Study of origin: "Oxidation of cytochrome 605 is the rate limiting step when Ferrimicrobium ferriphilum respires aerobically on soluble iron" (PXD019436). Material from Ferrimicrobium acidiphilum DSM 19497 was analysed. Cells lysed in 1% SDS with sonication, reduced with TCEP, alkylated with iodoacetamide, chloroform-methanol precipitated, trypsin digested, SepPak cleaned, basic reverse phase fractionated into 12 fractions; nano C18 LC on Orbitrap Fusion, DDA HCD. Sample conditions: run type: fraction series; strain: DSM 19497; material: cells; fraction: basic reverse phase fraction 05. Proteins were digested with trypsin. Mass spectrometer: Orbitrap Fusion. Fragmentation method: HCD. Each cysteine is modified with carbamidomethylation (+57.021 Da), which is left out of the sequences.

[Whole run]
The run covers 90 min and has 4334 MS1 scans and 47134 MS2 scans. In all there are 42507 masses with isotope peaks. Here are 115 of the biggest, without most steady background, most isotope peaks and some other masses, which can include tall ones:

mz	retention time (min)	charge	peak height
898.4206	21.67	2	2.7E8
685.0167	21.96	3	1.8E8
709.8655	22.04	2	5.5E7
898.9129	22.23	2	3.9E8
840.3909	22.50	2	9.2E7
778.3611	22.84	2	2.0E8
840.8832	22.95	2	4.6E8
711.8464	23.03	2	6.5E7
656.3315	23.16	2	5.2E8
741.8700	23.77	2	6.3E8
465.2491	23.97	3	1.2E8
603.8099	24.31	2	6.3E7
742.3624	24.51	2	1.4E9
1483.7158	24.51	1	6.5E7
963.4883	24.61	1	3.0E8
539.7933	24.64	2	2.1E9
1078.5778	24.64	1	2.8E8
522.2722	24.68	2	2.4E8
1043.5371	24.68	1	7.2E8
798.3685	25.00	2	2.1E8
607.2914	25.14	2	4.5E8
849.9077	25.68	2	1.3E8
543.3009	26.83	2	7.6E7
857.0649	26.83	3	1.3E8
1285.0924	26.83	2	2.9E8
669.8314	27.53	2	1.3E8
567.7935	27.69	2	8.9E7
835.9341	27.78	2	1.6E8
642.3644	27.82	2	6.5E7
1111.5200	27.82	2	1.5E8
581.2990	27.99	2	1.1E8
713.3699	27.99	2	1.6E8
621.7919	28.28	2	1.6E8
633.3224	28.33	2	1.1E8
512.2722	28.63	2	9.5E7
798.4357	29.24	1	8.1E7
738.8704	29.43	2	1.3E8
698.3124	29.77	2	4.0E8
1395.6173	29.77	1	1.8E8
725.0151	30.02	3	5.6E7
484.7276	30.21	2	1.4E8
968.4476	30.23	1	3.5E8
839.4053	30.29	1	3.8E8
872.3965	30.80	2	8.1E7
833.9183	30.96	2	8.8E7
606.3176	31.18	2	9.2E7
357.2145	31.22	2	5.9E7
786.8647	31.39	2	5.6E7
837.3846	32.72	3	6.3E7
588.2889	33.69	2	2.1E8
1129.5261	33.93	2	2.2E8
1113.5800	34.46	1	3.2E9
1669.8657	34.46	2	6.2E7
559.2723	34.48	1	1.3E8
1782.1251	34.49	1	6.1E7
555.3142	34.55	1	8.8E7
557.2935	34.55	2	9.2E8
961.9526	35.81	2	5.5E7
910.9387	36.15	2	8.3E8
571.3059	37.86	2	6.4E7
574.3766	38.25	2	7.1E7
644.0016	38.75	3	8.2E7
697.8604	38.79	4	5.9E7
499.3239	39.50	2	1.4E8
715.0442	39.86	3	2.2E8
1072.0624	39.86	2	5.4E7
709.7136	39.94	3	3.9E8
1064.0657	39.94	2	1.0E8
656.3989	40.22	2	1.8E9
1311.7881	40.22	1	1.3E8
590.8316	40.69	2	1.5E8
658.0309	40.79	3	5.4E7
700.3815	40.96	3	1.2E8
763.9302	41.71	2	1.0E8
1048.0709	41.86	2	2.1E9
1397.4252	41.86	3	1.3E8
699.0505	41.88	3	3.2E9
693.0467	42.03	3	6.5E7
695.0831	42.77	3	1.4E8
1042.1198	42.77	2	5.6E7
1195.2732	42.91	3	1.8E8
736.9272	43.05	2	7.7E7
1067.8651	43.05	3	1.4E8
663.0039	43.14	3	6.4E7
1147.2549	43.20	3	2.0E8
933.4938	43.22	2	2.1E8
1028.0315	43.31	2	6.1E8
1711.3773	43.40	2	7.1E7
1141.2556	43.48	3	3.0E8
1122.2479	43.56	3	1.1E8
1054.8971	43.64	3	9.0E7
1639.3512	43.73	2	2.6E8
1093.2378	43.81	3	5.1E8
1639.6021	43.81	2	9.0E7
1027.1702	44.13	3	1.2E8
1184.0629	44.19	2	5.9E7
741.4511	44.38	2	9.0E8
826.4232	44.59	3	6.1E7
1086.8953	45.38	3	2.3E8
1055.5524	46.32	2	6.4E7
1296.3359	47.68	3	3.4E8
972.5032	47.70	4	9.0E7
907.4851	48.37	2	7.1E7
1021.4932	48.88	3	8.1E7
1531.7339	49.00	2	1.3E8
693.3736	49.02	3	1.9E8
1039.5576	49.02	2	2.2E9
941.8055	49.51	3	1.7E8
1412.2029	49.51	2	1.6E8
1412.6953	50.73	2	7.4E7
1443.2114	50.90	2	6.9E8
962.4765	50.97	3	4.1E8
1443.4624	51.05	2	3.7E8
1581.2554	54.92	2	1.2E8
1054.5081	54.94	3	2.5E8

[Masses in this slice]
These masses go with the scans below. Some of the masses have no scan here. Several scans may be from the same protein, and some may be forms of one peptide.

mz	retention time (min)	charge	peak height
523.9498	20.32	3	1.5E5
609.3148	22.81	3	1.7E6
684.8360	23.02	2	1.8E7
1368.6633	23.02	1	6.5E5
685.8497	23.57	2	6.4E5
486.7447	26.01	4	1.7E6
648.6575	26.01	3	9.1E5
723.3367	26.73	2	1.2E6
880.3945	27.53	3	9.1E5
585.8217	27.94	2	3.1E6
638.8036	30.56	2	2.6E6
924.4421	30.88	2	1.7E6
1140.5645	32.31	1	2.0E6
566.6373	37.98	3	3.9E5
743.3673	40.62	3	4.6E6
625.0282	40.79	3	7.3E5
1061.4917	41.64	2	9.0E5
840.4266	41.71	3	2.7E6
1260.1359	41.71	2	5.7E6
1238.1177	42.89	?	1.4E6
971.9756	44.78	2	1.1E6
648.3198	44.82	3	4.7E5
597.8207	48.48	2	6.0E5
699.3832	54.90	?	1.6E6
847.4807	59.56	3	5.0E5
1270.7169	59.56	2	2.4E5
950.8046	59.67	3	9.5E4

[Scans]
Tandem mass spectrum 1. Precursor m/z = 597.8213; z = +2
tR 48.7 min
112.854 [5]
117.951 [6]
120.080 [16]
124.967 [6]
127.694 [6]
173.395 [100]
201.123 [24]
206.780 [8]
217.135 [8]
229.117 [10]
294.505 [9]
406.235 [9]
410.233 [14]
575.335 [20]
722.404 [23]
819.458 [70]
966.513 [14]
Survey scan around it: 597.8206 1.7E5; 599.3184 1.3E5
Annotation: 819.458 -> y7, 201.123 -> a2, 722.404 -> y6, 575.335 -> y5, 120.080 -> immonium F, 966.513 -> y8, 410.233 -> y7²⁺, 229.117 -> b2
Sequence: DIFPFGVLMR
How sure: highly likely
Other contenders: none

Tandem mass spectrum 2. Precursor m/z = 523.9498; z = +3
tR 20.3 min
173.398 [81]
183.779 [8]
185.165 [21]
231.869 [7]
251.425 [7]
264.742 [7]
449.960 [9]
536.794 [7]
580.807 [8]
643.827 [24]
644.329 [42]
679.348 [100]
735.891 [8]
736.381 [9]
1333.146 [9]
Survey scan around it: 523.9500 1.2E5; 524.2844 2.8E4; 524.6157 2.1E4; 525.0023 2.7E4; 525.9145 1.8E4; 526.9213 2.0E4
Annotation: 679.348 -> y13²⁺, 643.827 -> y12²⁺, 185.165 -> a2, 735.891 -> y14²⁺
Sequence: VLAGTQSPEAGEVRR
How sure: about even
Other contenders: none

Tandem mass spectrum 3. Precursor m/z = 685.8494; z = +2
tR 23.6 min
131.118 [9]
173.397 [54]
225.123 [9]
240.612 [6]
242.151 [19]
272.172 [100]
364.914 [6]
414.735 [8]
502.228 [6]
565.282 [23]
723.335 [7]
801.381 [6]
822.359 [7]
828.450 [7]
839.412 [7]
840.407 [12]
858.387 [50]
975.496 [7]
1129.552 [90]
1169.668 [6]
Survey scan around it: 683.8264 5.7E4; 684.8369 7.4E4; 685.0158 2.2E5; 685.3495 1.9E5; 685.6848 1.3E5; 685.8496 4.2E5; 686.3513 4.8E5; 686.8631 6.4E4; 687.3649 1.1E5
Annotation: 272.172 -> y2, 1129.552 -> y11, 565.282 -> y11²⁺, 242.151 -> b2, 225.123 -> b2-NH3, 502.228 -> y4
Sequence: IQPGTTTGLDDPR
How sure: more likely than not
Other contenders: none

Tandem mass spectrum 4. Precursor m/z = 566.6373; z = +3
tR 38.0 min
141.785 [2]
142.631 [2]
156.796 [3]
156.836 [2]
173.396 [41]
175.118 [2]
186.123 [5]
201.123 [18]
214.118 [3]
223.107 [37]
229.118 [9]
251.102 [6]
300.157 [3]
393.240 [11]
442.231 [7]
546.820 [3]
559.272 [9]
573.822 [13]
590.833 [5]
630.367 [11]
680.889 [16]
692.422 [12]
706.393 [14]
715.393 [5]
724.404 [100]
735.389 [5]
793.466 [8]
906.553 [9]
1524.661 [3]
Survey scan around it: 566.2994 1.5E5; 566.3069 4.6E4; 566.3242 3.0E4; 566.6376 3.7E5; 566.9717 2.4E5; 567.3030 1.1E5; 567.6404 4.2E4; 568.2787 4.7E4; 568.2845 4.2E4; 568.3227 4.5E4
Annotation: 724.404 -> y12²⁺, 223.107 -> a2, 680.889 -> y11²⁺, 573.822 -> y9²⁺, 393.240 -> y6²⁺, 630.367 -> y10²⁺, 442.231 -> internal VDNI, 251.102 -> b2, 715.393 -> y12-H2O²⁺, 175.118 -> y1
Sequence: SYSTLFVDNILNRR
How sure: highly likely
Other contenders: none

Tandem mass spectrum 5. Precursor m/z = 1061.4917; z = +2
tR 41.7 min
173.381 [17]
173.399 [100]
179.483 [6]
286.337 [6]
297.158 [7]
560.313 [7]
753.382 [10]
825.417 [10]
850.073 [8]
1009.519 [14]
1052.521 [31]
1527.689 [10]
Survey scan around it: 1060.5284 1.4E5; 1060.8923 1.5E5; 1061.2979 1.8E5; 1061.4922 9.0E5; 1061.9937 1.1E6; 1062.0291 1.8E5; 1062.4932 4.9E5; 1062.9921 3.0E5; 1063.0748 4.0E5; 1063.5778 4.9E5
Annotation: 1009.519 -> b9, 1527.689 -> b14, 825.417 -> b7
Sequence: IASHVMWLATNGMDLGSTSM
How sure: about even
Other contenders: none

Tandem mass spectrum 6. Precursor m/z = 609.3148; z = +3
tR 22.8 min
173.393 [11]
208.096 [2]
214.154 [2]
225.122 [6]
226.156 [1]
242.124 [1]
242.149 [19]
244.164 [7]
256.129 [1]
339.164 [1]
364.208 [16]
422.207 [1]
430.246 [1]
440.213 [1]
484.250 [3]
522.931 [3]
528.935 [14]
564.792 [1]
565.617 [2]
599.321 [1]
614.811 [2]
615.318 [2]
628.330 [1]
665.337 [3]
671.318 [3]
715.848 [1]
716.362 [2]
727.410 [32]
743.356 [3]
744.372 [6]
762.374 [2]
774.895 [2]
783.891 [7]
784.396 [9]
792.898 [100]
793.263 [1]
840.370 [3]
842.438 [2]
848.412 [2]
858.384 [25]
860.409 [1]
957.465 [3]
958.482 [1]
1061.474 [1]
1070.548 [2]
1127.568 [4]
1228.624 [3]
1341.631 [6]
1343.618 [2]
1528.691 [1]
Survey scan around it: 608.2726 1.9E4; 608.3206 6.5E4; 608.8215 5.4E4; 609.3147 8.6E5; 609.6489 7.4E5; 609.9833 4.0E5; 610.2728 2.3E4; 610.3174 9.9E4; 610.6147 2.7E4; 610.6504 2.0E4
Annotation: 792.898 -> y15²⁺, 727.410 -> y6, 242.149 -> b2, 364.208 -> y6²⁺, 528.935 -> y15³⁺, 784.396 -> y15-H2O²⁺ isotope, 783.891 -> y15-H2O²⁺, 244.164 -> y2, 225.122 -> b2-NH3, 744.372 -> y14²⁺, 1127.568 -> y10, 1228.624 -> y11, 665.337 -> y12²⁺, 484.250 -> internal PRTE, 957.465 -> y8, 848.412 -> y16-NH3²⁺, 842.438 -> y7, 615.318 -> y11²⁺ isotope, 614.811 -> y11²⁺, 1070.548 -> y9, 214.154 -> a2, 256.129 -> internal PGT, 226.156 -> y2-H2O
Sequence: IQPGTTTGLDDPRTEPK
How sure: almost certain
Other contenders: none

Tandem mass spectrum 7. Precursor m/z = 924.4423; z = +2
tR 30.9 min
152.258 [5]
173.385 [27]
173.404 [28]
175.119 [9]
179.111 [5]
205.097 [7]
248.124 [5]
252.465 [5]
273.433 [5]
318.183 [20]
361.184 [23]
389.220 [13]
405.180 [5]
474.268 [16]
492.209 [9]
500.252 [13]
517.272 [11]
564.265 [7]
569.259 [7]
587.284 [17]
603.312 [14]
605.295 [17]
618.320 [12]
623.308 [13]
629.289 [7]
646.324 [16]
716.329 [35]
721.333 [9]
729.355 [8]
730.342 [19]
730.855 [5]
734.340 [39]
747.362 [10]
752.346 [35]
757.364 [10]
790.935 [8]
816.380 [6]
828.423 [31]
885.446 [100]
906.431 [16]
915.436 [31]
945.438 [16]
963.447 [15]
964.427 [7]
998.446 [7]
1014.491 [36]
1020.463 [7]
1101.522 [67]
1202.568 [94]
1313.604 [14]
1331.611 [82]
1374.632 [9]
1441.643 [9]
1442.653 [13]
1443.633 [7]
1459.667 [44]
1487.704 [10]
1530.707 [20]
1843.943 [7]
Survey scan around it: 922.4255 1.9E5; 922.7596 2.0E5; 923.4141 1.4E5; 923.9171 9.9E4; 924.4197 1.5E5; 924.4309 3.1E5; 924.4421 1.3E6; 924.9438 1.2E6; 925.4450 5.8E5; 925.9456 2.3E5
Annotation: 885.446 -> y8, 1202.568 -> y11, 1331.611 -> y12, 1101.522 -> y10, 1459.667 -> y13, 1014.491 -> y9, 915.436 -> prec-H2O²⁺, 828.423 -> y7, 361.184 -> y3, 318.183 -> b3, 1530.707 -> y14, 730.342 -> y13²⁺, 646.324 -> b6, 474.268 -> y4, 945.438 -> b9-H2O, 963.447 -> b9, 603.312 -> y5, 1313.604 -> y12-H2O, 500.252 -> b5-NH3, 389.220 -> b4, 1442.653 -> y13-NH3, 517.272 -> b5, 747.362 -> b7, 1487.704 -> b14, 721.333 -> y13-H2O²⁺, 175.119 -> y1, 1441.643 -> y13-H2O, 1374.632 -> b13, 729.355 -> b7-H2O, 629.289 -> b6-NH3, 205.097 -> b2, 1020.463 -> b10, 816.380 -> b8-H2O
Sequence: FGLAQETSEGPQELGER
How sure: almost certain
Other contenders: none

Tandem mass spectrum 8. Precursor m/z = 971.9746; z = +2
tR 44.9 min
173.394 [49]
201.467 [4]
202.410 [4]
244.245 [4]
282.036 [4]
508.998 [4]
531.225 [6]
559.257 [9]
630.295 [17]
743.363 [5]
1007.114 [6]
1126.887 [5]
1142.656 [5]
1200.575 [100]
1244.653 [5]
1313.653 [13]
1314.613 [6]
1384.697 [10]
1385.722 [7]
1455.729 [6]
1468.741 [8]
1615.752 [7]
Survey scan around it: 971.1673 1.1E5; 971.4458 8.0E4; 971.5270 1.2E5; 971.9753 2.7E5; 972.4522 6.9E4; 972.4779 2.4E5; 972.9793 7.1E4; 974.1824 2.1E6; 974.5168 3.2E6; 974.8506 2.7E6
Annotation: 1200.575 -> y10, 630.295 -> b6, 1313.653 -> y11, 1384.697 -> y12, 559.257 -> b5, 1615.752 -> y14, 1455.729 -> y13, 743.363 -> b7
Sequence: DIVCAAIPEIEEELADR
How sure: highly likely
Other contenders: none

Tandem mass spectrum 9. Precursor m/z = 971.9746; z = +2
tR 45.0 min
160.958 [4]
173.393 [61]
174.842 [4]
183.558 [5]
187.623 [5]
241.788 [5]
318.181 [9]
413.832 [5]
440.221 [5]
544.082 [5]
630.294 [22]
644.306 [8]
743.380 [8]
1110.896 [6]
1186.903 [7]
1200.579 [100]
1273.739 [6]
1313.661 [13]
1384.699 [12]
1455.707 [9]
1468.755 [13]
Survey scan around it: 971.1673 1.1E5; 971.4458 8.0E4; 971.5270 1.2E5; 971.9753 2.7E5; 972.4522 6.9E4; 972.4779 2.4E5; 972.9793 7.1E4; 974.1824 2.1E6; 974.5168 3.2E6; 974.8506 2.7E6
Same precursor as scan 8 and at about the same time. Recurring here: scan 8's b6, b7, y10, y11 and y12.
Annotation: 1200.579 -> y10, 630.294 -> b6, 1313.661 -> y11, 1384.699 -> y12, 743.380 -> b7
Sequence: DIVCAAIPEIEEELADR
How sure: highly likely
Other contenders: none

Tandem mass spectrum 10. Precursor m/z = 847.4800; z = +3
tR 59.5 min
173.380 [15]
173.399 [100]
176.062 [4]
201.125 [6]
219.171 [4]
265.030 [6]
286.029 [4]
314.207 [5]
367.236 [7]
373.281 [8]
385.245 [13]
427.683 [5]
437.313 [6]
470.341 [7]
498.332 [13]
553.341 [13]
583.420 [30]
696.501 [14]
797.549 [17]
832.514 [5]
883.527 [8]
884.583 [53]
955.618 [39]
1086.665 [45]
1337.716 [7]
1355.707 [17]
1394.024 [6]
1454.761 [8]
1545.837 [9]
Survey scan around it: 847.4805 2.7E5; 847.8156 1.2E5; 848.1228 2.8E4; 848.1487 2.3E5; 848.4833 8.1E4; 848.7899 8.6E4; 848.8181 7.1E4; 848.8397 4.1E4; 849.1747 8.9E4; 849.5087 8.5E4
Annotation: 884.583 -> y8, 1086.665 -> y10, 955.618 -> y9, 583.420 -> y5, 797.549 -> y7, 1355.707 -> b13, 696.501 -> y6, 385.245 -> b4, 498.332 -> b5, 883.527 -> b9, 373.281 -> y3, 1454.761 -> b14, 367.236 -> b4-H2O, 437.313 -> internal LPIL, 201.125 -> b2, 314.207 -> b3
Sequence: SLLALSVQALDDEVMASTLPILLK
How sure: almost certain
Other contenders: none

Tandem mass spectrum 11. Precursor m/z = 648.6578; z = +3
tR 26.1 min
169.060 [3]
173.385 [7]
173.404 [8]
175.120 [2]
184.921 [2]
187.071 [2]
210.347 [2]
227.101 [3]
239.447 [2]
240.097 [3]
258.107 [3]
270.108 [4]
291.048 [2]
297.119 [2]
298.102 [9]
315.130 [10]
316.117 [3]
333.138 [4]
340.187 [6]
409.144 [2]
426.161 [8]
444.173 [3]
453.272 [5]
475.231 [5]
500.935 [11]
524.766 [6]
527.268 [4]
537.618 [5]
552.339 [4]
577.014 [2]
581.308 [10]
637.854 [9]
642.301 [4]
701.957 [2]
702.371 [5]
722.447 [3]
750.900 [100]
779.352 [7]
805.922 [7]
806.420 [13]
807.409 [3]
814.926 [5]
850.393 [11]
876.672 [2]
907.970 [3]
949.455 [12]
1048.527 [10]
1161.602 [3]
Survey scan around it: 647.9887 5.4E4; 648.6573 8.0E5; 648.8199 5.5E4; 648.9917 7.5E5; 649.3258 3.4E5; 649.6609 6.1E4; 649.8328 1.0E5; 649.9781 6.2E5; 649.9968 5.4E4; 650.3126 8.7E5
Annotation: 750.900 -> y13²⁺, 806.420 -> y14-NH3²⁺, 949.455 -> y8, 850.393 -> y7, 581.308 -> y10²⁺, 1048.527 -> y9, 315.130 -> internal GEQ, 637.854 -> y11²⁺, 298.102 -> b3-H2O, 426.161 -> b4-H2O, 805.922 -> y14-H2O²⁺, 779.352 -> y6, 340.187 -> internal PEL, 524.766 -> y9²⁺, 475.231 -> y8²⁺, 453.272 -> internal PELI, 702.371 -> y12²⁺, 814.926 -> y14²⁺, 552.339 -> internal PELIV, 527.268 -> y4, 642.301 -> y5, 169.060 -> b2-H2O, 240.097 -> internal EQ-H2O, 258.107 -> internal EQ, 1161.602 -> y10, 316.117 -> b3, 907.970 -> y16²⁺, 227.101 -> internal PE, 444.173 -> b4, 297.119 -> internal GEQ-H2O, 187.071 -> b2, 175.120 -> y1
Sequence: EGEQPELIVVAHDQSHR
How sure: almost certain
Other contenders: none

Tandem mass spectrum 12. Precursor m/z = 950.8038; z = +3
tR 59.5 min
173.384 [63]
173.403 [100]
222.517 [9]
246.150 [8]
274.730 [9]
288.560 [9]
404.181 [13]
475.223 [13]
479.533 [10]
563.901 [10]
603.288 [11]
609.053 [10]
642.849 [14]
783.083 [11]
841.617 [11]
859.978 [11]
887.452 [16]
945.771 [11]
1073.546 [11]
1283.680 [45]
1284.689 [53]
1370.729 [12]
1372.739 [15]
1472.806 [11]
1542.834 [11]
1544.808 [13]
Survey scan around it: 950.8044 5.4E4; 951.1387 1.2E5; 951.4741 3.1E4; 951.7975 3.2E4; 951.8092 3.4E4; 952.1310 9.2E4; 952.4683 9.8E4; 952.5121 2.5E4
Annotation: no assignments
Sequence: no peptide assigned

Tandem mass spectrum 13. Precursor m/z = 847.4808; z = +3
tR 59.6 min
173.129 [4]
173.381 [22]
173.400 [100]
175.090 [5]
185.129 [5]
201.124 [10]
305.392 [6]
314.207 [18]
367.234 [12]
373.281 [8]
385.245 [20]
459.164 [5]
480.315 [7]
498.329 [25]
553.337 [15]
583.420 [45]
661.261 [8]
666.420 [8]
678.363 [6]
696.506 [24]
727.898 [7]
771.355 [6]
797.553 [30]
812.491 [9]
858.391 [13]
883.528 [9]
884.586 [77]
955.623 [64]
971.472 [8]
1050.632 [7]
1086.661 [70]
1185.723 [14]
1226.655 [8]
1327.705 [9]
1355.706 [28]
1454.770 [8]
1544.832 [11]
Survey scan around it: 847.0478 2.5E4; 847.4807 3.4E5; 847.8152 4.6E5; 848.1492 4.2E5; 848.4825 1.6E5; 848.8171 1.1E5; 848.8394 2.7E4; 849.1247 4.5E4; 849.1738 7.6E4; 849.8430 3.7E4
Same precursor as scan 10 and at about the same time. The peaks in common include scan 10's b14, y3, y5, y6, y7, y8, y9 and y10.
Annotation: 884.586 -> y8, 1086.661 -> y10, 955.623 -> y9, 583.420 -> y5, 797.553 -> y7, 1355.706 -> b13, 498.329 -> b5, 696.506 -> y6, 385.245 -> b4, 314.207 -> b3, 1185.723 -> y11, 367.234 -> b4-H2O, 1544.832 -> y14, 201.124 -> b2, 1327.705 -> a13, 812.491 -> b8, 883.528 -> b9, 666.420 -> b7-H2O, 373.281 -> y3, 1454.770 -> b14, 1226.655 -> b12, 480.315 -> b5-H2O, 185.129 -> internal LA, 173.129 -> a2
Sequence: SLLALSVQALDDEVMASTLPILLK
How sure: almost certain
Other contenders: none

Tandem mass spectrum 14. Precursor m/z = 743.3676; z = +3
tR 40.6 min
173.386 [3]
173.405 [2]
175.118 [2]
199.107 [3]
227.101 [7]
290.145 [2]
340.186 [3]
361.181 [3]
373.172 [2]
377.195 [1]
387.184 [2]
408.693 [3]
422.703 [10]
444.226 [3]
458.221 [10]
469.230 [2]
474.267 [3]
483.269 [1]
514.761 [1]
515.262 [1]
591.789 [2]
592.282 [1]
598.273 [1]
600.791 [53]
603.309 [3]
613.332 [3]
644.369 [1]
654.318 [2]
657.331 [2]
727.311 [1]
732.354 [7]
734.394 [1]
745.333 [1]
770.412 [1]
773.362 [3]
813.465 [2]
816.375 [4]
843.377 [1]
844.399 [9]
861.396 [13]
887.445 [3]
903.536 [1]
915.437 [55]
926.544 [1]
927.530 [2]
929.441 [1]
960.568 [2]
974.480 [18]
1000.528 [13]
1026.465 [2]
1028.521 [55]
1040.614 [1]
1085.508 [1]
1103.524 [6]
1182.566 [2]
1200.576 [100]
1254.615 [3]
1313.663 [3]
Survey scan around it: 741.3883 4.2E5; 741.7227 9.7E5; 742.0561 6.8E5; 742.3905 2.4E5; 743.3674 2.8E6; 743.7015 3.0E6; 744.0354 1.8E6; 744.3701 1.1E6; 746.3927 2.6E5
Against scan 8, the neutral mass is about 285.15 Da heavier. Recurring here: scan 8's y10 and y11. Shifted by that mass: scan 8's b5 to 844.399 (b7 here), b6 to 915.437 (b8 here), b7 to 1028.521 (b9 here).
Annotation: 1200.576 -> y10, 1028.521 -> b9, 915.437 -> b8, 600.791 -> y10²⁺, 974.480 -> y8, 861.396 -> y7, 1000.528 -> a9, 458.221 -> b8²⁺, 422.703 -> b7²⁺, 844.399 -> b7, 732.354 -> y6, 227.101 -> internal PE, 1103.524 -> y9, 887.445 -> a8, 340.186 -> internal IPE, 1313.663 -> y11, 1254.615 -> b11, 474.267 -> y4, 361.181 -> y3, 444.226 -> internal IVCA, 613.332 -> b5, 199.107 -> internal PE-CO, 603.309 -> y5, 773.362 -> b6, 591.789 -> y10-H2O²⁺, 1182.566 -> y10-H2O, 657.331 -> y11²⁺, 175.118 -> y1, 387.184 -> b6²⁺, 469.230 -> internal PEIE, 290.145 -> y2, 727.311 -> internal PEIEEE, 843.377 -> y7-H2O, 598.273 -> internal PEIEE, 515.262 -> b9²⁺ isotope, 592.282 -> y10-NH3²⁺, 514.761 -> b9²⁺, 1085.508 -> y9-H2O
Sequence: ERDIVCAAIPEIEEELADR
How sure: almost certain
Other contenders: none

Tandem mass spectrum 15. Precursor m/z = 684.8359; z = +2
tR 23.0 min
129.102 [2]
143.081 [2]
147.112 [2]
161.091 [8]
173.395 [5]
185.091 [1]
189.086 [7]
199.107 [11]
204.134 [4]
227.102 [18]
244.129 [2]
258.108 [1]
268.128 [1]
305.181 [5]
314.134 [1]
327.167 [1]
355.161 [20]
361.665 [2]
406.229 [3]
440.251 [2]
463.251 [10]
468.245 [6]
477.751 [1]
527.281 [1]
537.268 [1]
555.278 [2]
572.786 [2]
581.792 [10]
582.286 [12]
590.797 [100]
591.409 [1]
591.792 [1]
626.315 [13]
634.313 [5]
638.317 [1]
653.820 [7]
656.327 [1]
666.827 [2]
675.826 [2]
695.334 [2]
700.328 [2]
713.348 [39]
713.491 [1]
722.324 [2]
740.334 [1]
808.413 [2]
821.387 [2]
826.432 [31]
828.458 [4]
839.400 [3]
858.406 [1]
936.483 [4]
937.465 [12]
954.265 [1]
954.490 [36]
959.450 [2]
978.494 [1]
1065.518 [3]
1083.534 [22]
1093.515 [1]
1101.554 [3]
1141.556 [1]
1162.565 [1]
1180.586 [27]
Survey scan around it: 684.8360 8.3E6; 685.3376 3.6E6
Annotation: 590.797 -> y11²⁺, 713.348 -> y7, 954.490 -> y9, 826.432 -> y8, 1180.586 -> y11, 1083.534 -> y10, 355.161 -> internal PEQ, 227.102 -> internal PE, 626.315 -> y6, 937.465 -> y9-NH3, 582.286 -> y11-NH3²⁺, 199.107 -> internal PE-CO, 581.792 -> y11-H2O²⁺, 463.251 -> y5, 161.091 -> a2, 189.086 -> b2, 468.245 -> internal PEQL, 305.181 -> y3, 634.313 -> y12²⁺, 936.483 -> y9-H2O, 204.134 -> y2, 406.229 -> y4, 1065.518 -> y10-H2O, 555.278 -> internal PEQLS, 695.334 -> y7-H2O, 147.112 -> y1, 675.826 -> prec-H2O²⁺, 129.102 -> y1-H2O, 808.413 -> y8-H2O, 268.128 -> b3-H2O, 185.091 -> internal SP, 656.327 -> b6, 638.317 -> b6-H2O, 314.134 -> internal SPE, 1162.565 -> y11-H2O, 258.108 -> internal EQ, 477.751 -> y9²⁺
Sequence: TSPEQLSYGTTGK
How sure: almost certain
Other contenders: none
Looks chimeric with: HASASQGTVIGESPAAGQSVAK, 3+, precursor 685.02. Ions: 740.334 -> b8, 828.458 -> y9, 839.400 -> b9, 1101.554 -> y12

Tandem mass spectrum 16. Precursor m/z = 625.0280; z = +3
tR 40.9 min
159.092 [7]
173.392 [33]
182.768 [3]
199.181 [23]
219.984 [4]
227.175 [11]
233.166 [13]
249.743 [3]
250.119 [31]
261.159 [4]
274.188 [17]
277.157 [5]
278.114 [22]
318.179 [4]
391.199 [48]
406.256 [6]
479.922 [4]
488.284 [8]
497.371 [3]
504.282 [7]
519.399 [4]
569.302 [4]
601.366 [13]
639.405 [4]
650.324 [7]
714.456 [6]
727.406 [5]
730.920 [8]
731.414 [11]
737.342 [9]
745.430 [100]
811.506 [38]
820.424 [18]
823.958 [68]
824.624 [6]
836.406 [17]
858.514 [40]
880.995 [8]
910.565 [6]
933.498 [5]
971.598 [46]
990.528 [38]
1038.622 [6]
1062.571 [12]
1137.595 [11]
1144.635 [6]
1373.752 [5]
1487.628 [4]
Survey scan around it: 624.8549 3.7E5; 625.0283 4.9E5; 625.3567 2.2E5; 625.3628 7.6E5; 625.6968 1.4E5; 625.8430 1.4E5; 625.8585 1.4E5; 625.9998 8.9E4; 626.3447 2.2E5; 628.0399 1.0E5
Annotation: 823.958 -> y14²⁺, 811.506 -> y7, 199.181 -> a2, 274.188 -> y2, 601.366 -> y5, 1062.571 -> b9, 227.175 -> b2, 730.920 -> y13²⁺, 488.284 -> y4, 159.092 -> immonium W, 406.256 -> y7²⁺, 910.565 -> y8, 714.456 -> y6, 1038.622 -> y9
Sequence: IIWGLDHQVPIIVDVR
How sure: almost certain
Other contenders: none
Looks chimeric with: IFGLGLETWSK, 2+, precursor 625.84. Ions: 261.159 -> b2, 318.179 -> b3, 820.424 -> y7, 990.528 -> y9, 1137.595 -> y10

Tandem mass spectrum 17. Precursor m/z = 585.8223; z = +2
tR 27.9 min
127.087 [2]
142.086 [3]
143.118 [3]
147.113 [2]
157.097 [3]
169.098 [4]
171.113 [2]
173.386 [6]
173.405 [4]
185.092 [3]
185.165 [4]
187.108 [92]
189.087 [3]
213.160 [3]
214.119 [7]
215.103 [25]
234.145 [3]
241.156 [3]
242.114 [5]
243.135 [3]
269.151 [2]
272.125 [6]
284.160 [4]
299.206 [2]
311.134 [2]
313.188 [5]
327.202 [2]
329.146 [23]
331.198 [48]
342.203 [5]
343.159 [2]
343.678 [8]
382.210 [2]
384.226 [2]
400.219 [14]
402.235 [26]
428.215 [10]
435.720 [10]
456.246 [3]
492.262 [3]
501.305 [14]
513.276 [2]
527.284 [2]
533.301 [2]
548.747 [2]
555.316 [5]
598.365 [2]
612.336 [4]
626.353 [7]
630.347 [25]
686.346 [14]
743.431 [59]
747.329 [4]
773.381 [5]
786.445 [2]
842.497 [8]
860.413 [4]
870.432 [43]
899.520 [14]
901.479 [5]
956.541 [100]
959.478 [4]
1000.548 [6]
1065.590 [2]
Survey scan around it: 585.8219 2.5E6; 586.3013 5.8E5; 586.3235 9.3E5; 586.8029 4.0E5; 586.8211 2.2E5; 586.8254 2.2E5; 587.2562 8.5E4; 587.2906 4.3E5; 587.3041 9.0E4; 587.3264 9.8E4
Annotation: 956.541 -> y10, 187.108 -> a2, 743.431 -> y7, 331.198 -> y3, 402.235 -> y4, 630.347 -> y6, 215.103 -> b2, 329.146 -> b4, 400.219 -> a5, 501.305 -> y5, 899.520 -> y9, 428.215 -> b5, 842.497 -> y8, 214.119 -> internal VGG, 272.125 -> b3, 342.203 -> internal VIQ(+0.98), 313.188 -> y3-H2O, 612.336 -> y6-H2O, 169.098 -> internal AP, 185.165 -> internal VI-CO, 185.092 -> internal PS, 213.160 -> internal VI, 234.145 -> y2, 157.097 -> internal VG, 143.118 -> internal VA-CO, 243.135 -> internal IQ(+0.98), 171.113 -> internal VA, 327.202 -> internal GGVI, 147.113 -> y1, 384.226 -> y4-H2O, 311.134 -> b4-H2O
Sequence: DVGGVIQ(+0.98)VAPSK
How sure: almost certain
Other contenders: none

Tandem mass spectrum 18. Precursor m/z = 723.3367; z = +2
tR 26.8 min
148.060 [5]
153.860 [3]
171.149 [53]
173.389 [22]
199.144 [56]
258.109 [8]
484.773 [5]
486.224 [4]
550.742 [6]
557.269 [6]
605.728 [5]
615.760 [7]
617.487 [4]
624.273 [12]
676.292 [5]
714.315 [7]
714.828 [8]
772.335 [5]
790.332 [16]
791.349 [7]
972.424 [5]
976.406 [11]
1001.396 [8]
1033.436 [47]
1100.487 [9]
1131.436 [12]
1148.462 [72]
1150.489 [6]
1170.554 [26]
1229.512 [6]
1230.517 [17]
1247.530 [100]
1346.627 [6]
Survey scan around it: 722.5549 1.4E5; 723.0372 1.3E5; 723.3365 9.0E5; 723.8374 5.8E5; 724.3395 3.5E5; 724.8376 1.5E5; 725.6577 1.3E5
Annotation: 1247.530 -> y10, 1148.462 -> y9, 199.144 -> b2, 171.149 -> a2, 1033.436 -> y8, 1170.554 -> b10, 790.332 -> y6, 1131.436 -> y9-NH3, 624.273 -> y10²⁺, 976.406 -> y7, 714.828 -> prec-NH3²⁺, 258.109 -> y2-H2O, 615.760 -> y10-NH3²⁺, 1229.512 -> y10-H2O, 148.060 -> y1, 676.292 -> y5
Sequence: VVVDGWNRDEQE
How sure: almost certain
Other contenders: none

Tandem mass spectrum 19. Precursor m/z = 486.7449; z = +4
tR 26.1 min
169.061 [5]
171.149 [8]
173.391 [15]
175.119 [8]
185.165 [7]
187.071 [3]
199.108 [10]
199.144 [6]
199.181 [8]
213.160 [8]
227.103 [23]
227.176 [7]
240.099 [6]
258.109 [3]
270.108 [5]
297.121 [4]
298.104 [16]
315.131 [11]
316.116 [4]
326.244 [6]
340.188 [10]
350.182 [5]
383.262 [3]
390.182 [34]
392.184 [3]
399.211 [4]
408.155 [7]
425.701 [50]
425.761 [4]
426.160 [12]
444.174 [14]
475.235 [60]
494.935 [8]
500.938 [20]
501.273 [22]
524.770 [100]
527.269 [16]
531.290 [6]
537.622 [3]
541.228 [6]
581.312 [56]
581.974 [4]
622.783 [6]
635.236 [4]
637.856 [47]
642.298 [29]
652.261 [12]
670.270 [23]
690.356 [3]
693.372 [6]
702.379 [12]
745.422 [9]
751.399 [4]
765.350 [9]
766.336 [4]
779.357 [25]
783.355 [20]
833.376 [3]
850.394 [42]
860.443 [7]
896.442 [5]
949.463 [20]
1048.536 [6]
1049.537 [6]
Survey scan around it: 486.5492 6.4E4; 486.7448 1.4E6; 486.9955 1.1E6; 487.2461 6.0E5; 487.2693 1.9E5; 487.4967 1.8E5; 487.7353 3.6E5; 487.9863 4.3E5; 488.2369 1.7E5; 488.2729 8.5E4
The same neutral mass as scan 11, in a different charge state and at about the same time. Recurring here: that scan's y7, y8, y8²⁺, y9, y9²⁺, y10²⁺, y11²⁺ and y12²⁺.
Annotation: 524.770 -> y9²⁺, 475.235 -> y8²⁺, 581.312 -> y10²⁺, 425.701 -> y7²⁺, 637.856 -> y11²⁺, 850.394 -> y7, 390.182 -> y6²⁺, 642.298 -> y5, 779.357 -> y6, 670.270 -> b6, 227.103 -> internal PE, 501.273 -> y13³⁺ isotope, 949.463 -> y8, 500.938 -> y13³⁺, 783.355 -> b7, 298.104 -> b3-H2O, 527.269 -> y4, 444.174 -> b4, 652.261 -> b6-H2O, 702.379 -> y12²⁺, 426.160 -> b4-H2O, 315.131 -> internal GEQ, 199.108 -> internal PE-CO, 340.188 -> internal PEL, 765.350 -> b7-H2O, 213.160 -> internal IV, 171.149 -> internal VV-CO, 175.119 -> y1, 199.181 -> internal LI-CO, 227.176 -> internal LI, 185.165 -> internal IV-CO, 1049.537 -> y9 isotope, 1048.536 -> y9, 199.144 -> internal VV, 240.099 -> internal EQ-H2O, 541.228 -> b5, 693.372 -> y12-H2O²⁺, 326.244 -> internal LIV, 896.442 -> b8, 350.182 -> y9³⁺, 169.061 -> b2-H2O, 297.121 -> internal GEQ-H2O, 399.211 -> y3, 316.116 -> b3, 258.109 -> internal EQ, 833.376 -> y7-NH3, 187.071 -> b2
Sequence: EGEQPELIVVAHDQSHR
How sure: almost certain
Other contenders: none

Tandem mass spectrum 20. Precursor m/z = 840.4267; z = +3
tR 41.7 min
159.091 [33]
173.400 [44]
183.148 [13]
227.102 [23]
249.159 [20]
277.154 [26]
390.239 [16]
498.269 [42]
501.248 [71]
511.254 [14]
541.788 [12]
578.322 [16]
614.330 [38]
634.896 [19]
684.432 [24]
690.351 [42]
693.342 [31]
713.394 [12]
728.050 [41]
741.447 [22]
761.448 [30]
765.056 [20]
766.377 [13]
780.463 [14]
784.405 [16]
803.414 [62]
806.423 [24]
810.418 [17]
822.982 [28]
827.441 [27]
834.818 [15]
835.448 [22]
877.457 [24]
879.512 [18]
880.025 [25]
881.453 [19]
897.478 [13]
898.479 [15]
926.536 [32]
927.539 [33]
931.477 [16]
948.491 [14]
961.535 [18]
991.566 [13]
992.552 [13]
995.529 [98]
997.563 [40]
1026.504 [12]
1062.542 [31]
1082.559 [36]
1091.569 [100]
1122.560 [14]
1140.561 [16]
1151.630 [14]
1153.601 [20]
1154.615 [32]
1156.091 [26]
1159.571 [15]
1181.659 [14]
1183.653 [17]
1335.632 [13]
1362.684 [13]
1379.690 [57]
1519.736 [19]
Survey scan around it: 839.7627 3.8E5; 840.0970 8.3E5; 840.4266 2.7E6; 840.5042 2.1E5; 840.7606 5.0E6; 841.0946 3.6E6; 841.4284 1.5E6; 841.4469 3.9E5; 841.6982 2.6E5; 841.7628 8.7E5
Annotation: 995.529 -> y9, 501.248 -> y4, 1379.690 -> y13, 498.269 -> y9²⁺, 690.351 -> y13²⁺, 614.330 -> y5, 1082.559 -> y10, 159.091 -> immonium W, 827.441 -> y7, 277.154 -> b2, 249.159 -> a2, 1153.601 -> y11, 881.453 -> b7, 810.418 -> b6, 1140.561 -> b10, 390.239 -> b3, 898.479 -> y8, 511.254 -> internal YLYA, 1122.560 -> b10-H2O, 1362.684 -> y13-NH3, 713.394 -> y6, 541.788 -> y10²⁺
Sequence: IYLYAWASATPEASPANVLPCPK
How sure: almost certain
Other contenders: none

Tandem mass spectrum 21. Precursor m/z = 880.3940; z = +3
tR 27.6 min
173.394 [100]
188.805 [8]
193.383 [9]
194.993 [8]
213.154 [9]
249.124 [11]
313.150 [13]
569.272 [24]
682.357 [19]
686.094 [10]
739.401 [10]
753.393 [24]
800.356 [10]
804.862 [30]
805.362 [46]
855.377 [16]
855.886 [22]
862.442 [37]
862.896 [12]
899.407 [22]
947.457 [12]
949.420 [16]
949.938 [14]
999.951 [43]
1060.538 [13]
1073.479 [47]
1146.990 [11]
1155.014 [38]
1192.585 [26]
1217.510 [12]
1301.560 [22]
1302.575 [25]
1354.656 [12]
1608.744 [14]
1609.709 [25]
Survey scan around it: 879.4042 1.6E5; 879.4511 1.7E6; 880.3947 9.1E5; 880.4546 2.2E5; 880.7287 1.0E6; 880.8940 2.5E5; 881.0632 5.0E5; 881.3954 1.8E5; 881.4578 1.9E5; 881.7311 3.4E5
Annotation: 1073.479 -> y19²⁺, 805.362 -> y14²⁺ isotope, 999.951 -> y18²⁺, 1155.014 -> y20²⁺, 804.862 -> y14²⁺, 855.886 -> y15²⁺ isotope, 949.420 -> y17²⁺, 855.377 -> y15²⁺, 313.150 -> b4-H2O
Sequence: GSSVYFTTSTPGSEETCESDIEKK
How sure: highly likely
Other contenders: none

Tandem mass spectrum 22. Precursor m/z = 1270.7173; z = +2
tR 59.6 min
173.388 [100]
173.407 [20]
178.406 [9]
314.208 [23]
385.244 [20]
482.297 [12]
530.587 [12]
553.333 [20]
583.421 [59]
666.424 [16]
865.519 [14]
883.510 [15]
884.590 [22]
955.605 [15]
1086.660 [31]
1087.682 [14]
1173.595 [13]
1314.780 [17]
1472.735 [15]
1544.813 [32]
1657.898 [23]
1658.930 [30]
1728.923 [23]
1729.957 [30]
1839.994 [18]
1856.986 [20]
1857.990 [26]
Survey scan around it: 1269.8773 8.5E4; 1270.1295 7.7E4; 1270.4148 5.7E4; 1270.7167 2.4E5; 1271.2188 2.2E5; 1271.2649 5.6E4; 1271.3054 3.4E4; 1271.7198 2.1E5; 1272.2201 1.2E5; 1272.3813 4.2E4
Same neutral mass as scan 13, at another charge and at about the same time. Shared peaks include that scan's b3, b4, b9, y5, y8, y9, y10 and y14.
Annotation: 583.421 -> y5, 1544.813 -> y14, 1086.660 -> y10, 1857.990 -> y17 isotope, 1657.898 -> y15, 1728.923 -> y16, 314.208 -> b3, 884.590 -> y8, 1856.986 -> y17, 385.244 -> b4, 1839.994 -> y17-NH3, 1314.780 -> y12, 666.424 -> b7-H2O, 883.510 -> b9, 955.605 -> y9, 865.519 -> b9-H2O
Sequence: SLLALSVQALDDEVMASTLPILLK
How sure: highly likely
Other contenders: none

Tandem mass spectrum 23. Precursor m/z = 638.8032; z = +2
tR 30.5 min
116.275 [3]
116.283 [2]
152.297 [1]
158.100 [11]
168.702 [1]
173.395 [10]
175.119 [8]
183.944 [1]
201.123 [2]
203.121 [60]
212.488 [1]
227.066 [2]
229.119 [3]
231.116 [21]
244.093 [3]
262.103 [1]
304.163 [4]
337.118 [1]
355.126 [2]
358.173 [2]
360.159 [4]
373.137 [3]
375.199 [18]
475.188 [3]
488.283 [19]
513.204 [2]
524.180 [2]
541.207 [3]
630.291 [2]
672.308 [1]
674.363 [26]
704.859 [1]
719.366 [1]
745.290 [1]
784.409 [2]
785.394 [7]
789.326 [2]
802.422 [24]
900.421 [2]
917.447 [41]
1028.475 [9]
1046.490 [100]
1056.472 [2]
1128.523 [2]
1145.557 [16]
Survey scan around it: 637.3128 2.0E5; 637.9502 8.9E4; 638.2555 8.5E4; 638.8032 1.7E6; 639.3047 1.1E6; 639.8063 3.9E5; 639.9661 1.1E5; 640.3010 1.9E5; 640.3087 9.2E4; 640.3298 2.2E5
Annotation: 1046.490 -> y8, 203.121 -> a2, 917.447 -> y7, 674.363 -> y5, 802.422 -> y6, 231.116 -> b2, 488.283 -> y4, 375.199 -> y3, 1145.557 -> y9, 1028.475 -> y8-H2O, 175.119 -> y1, 785.394 -> y6-NH3, 360.159 -> b3, 304.163 -> y2, 229.119 -> internal VE, 475.188 -> b4, 373.137 -> internal EDQ, 244.093 -> internal DQ, 355.126 -> internal EDQ-H2O, 630.291 -> prec-NH3²⁺, 789.326 -> b6, 201.123 -> internal VE-CO, 900.421 -> y7-NH3, 1128.523 -> y9-NH3, 784.409 -> y6-H2O, 358.173 -> y3-NH3
Sequence: MVEDQWIAER
How sure: almost certain
Other contenders: none

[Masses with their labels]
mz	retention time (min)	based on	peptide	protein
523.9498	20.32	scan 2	VLAGTQSPEAGEVRR (uncertain)	yjjK, if the peptide is right
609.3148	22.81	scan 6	IQPGTTTGLDDPRTEPK	Uncharacterized protein (A0A0D8FUC7)
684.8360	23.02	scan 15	TSPEQLSYGTTGK	Leucine-binding protein domain-containing protein (A0A0D8FY18)
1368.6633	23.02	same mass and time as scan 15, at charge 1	TSPEQLSYGTTGK	Leucine-binding protein domain-containing protein (A0A0D8FY18)
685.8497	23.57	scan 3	IQPGTTTGLDDPR (uncertain)	Uncharacterized protein (A0A0D8FUC7), if the peptide is right
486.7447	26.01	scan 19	EGEQPELIVVAHDQSHR	Phage-like baseplate assembly protein (A0A0D8FQF9)
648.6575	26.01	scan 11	EGEQPELIVVAHDQSHR	Phage-like baseplate assembly protein (A0A0D8FQF9)
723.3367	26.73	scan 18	VVVDGWNRDEQE	Phage-like baseplate assembly protein (A0A0D8FQF9)
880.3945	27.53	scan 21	GSSVYFTTSTPGSEETCESDIEKK	WD40-like Beta Propeller Repeat protein (A0A0D8FXK3)
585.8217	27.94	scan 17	DVGGVIQ(+0.98)VAPSK	prsA
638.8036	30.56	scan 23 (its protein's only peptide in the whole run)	MVEDQWIAER	yhdN2 (rests on one peptide)
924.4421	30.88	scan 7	FGLAQETSEGPQELGER	nqo4
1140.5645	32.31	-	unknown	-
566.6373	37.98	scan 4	SYSTLFVDNILNRR	prsA
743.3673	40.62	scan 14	ERDIVCAAIPEIEEELADR	Replication factor C large subunit (A0A0D8FXW2)
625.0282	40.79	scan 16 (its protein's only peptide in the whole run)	IIWGLDHQVPIIVDVR	cobH (rests on one peptide)
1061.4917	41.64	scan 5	IASHVMWLATNGMDLGSTSM (uncertain)	nqo4, if the peptide is right
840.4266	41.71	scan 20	IYLYAWASATPEASPANVLPCPK	WD40-like Beta Propeller Repeat protein (A0A0D8FXK3)
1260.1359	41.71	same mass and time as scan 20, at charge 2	IYLYAWASATPEASPANVLPCPK	WD40-like Beta Propeller Repeat protein (A0A0D8FXK3)
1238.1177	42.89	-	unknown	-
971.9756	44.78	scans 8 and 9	DIVCAAIPEIEEELADR	Replication factor C large subunit (A0A0D8FXW2)
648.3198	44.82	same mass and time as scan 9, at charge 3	DIVCAAIPEIEEELADR	Replication factor C large subunit (A0A0D8FXW2)
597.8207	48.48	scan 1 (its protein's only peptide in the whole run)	DIFPFGVLMR	WYL domain-containing protein (A0A0D8FYD0) (rests on one peptide)
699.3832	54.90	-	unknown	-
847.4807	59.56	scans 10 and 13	SLLALSVQALDDEVMASTLPILLK	Replication factor C large subunit (A0A0D8FXW2)
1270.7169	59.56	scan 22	SLLALSVQALDDEVMASTLPILLK	Replication factor C large subunit (A0A0D8FXW2)
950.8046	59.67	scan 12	unknown	-

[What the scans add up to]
- Scans 4 and 17: 2 peptides of Foldase protein PrsA (prsA, A0A0D8FUV8). These scans cover residues 70-83 and 311-322 of its 339 residues.
- Scans 8, 9, 10, 13, 14 and 22: 3 peptides of Replication factor C large subunit (FEAC_00500, A0A0D8FXW2). These scans cover residues 196-214 and 242-265 of its 281 residues.
- Scans 11, 18 and 19: 2 peptides of Phage-like baseplate assembly protein (FEAC_27600, A0A0D8FQF9). These scans cover residues 87-103 and 207-218 of its 586 residues.
- Scans 20 and 21: 2 peptides of WD40-like Beta Propeller Repeat protein (FEAC_03170, A0A0D8FXK3). These scans cover residues 88-111 and 206-228 of its 331 residues.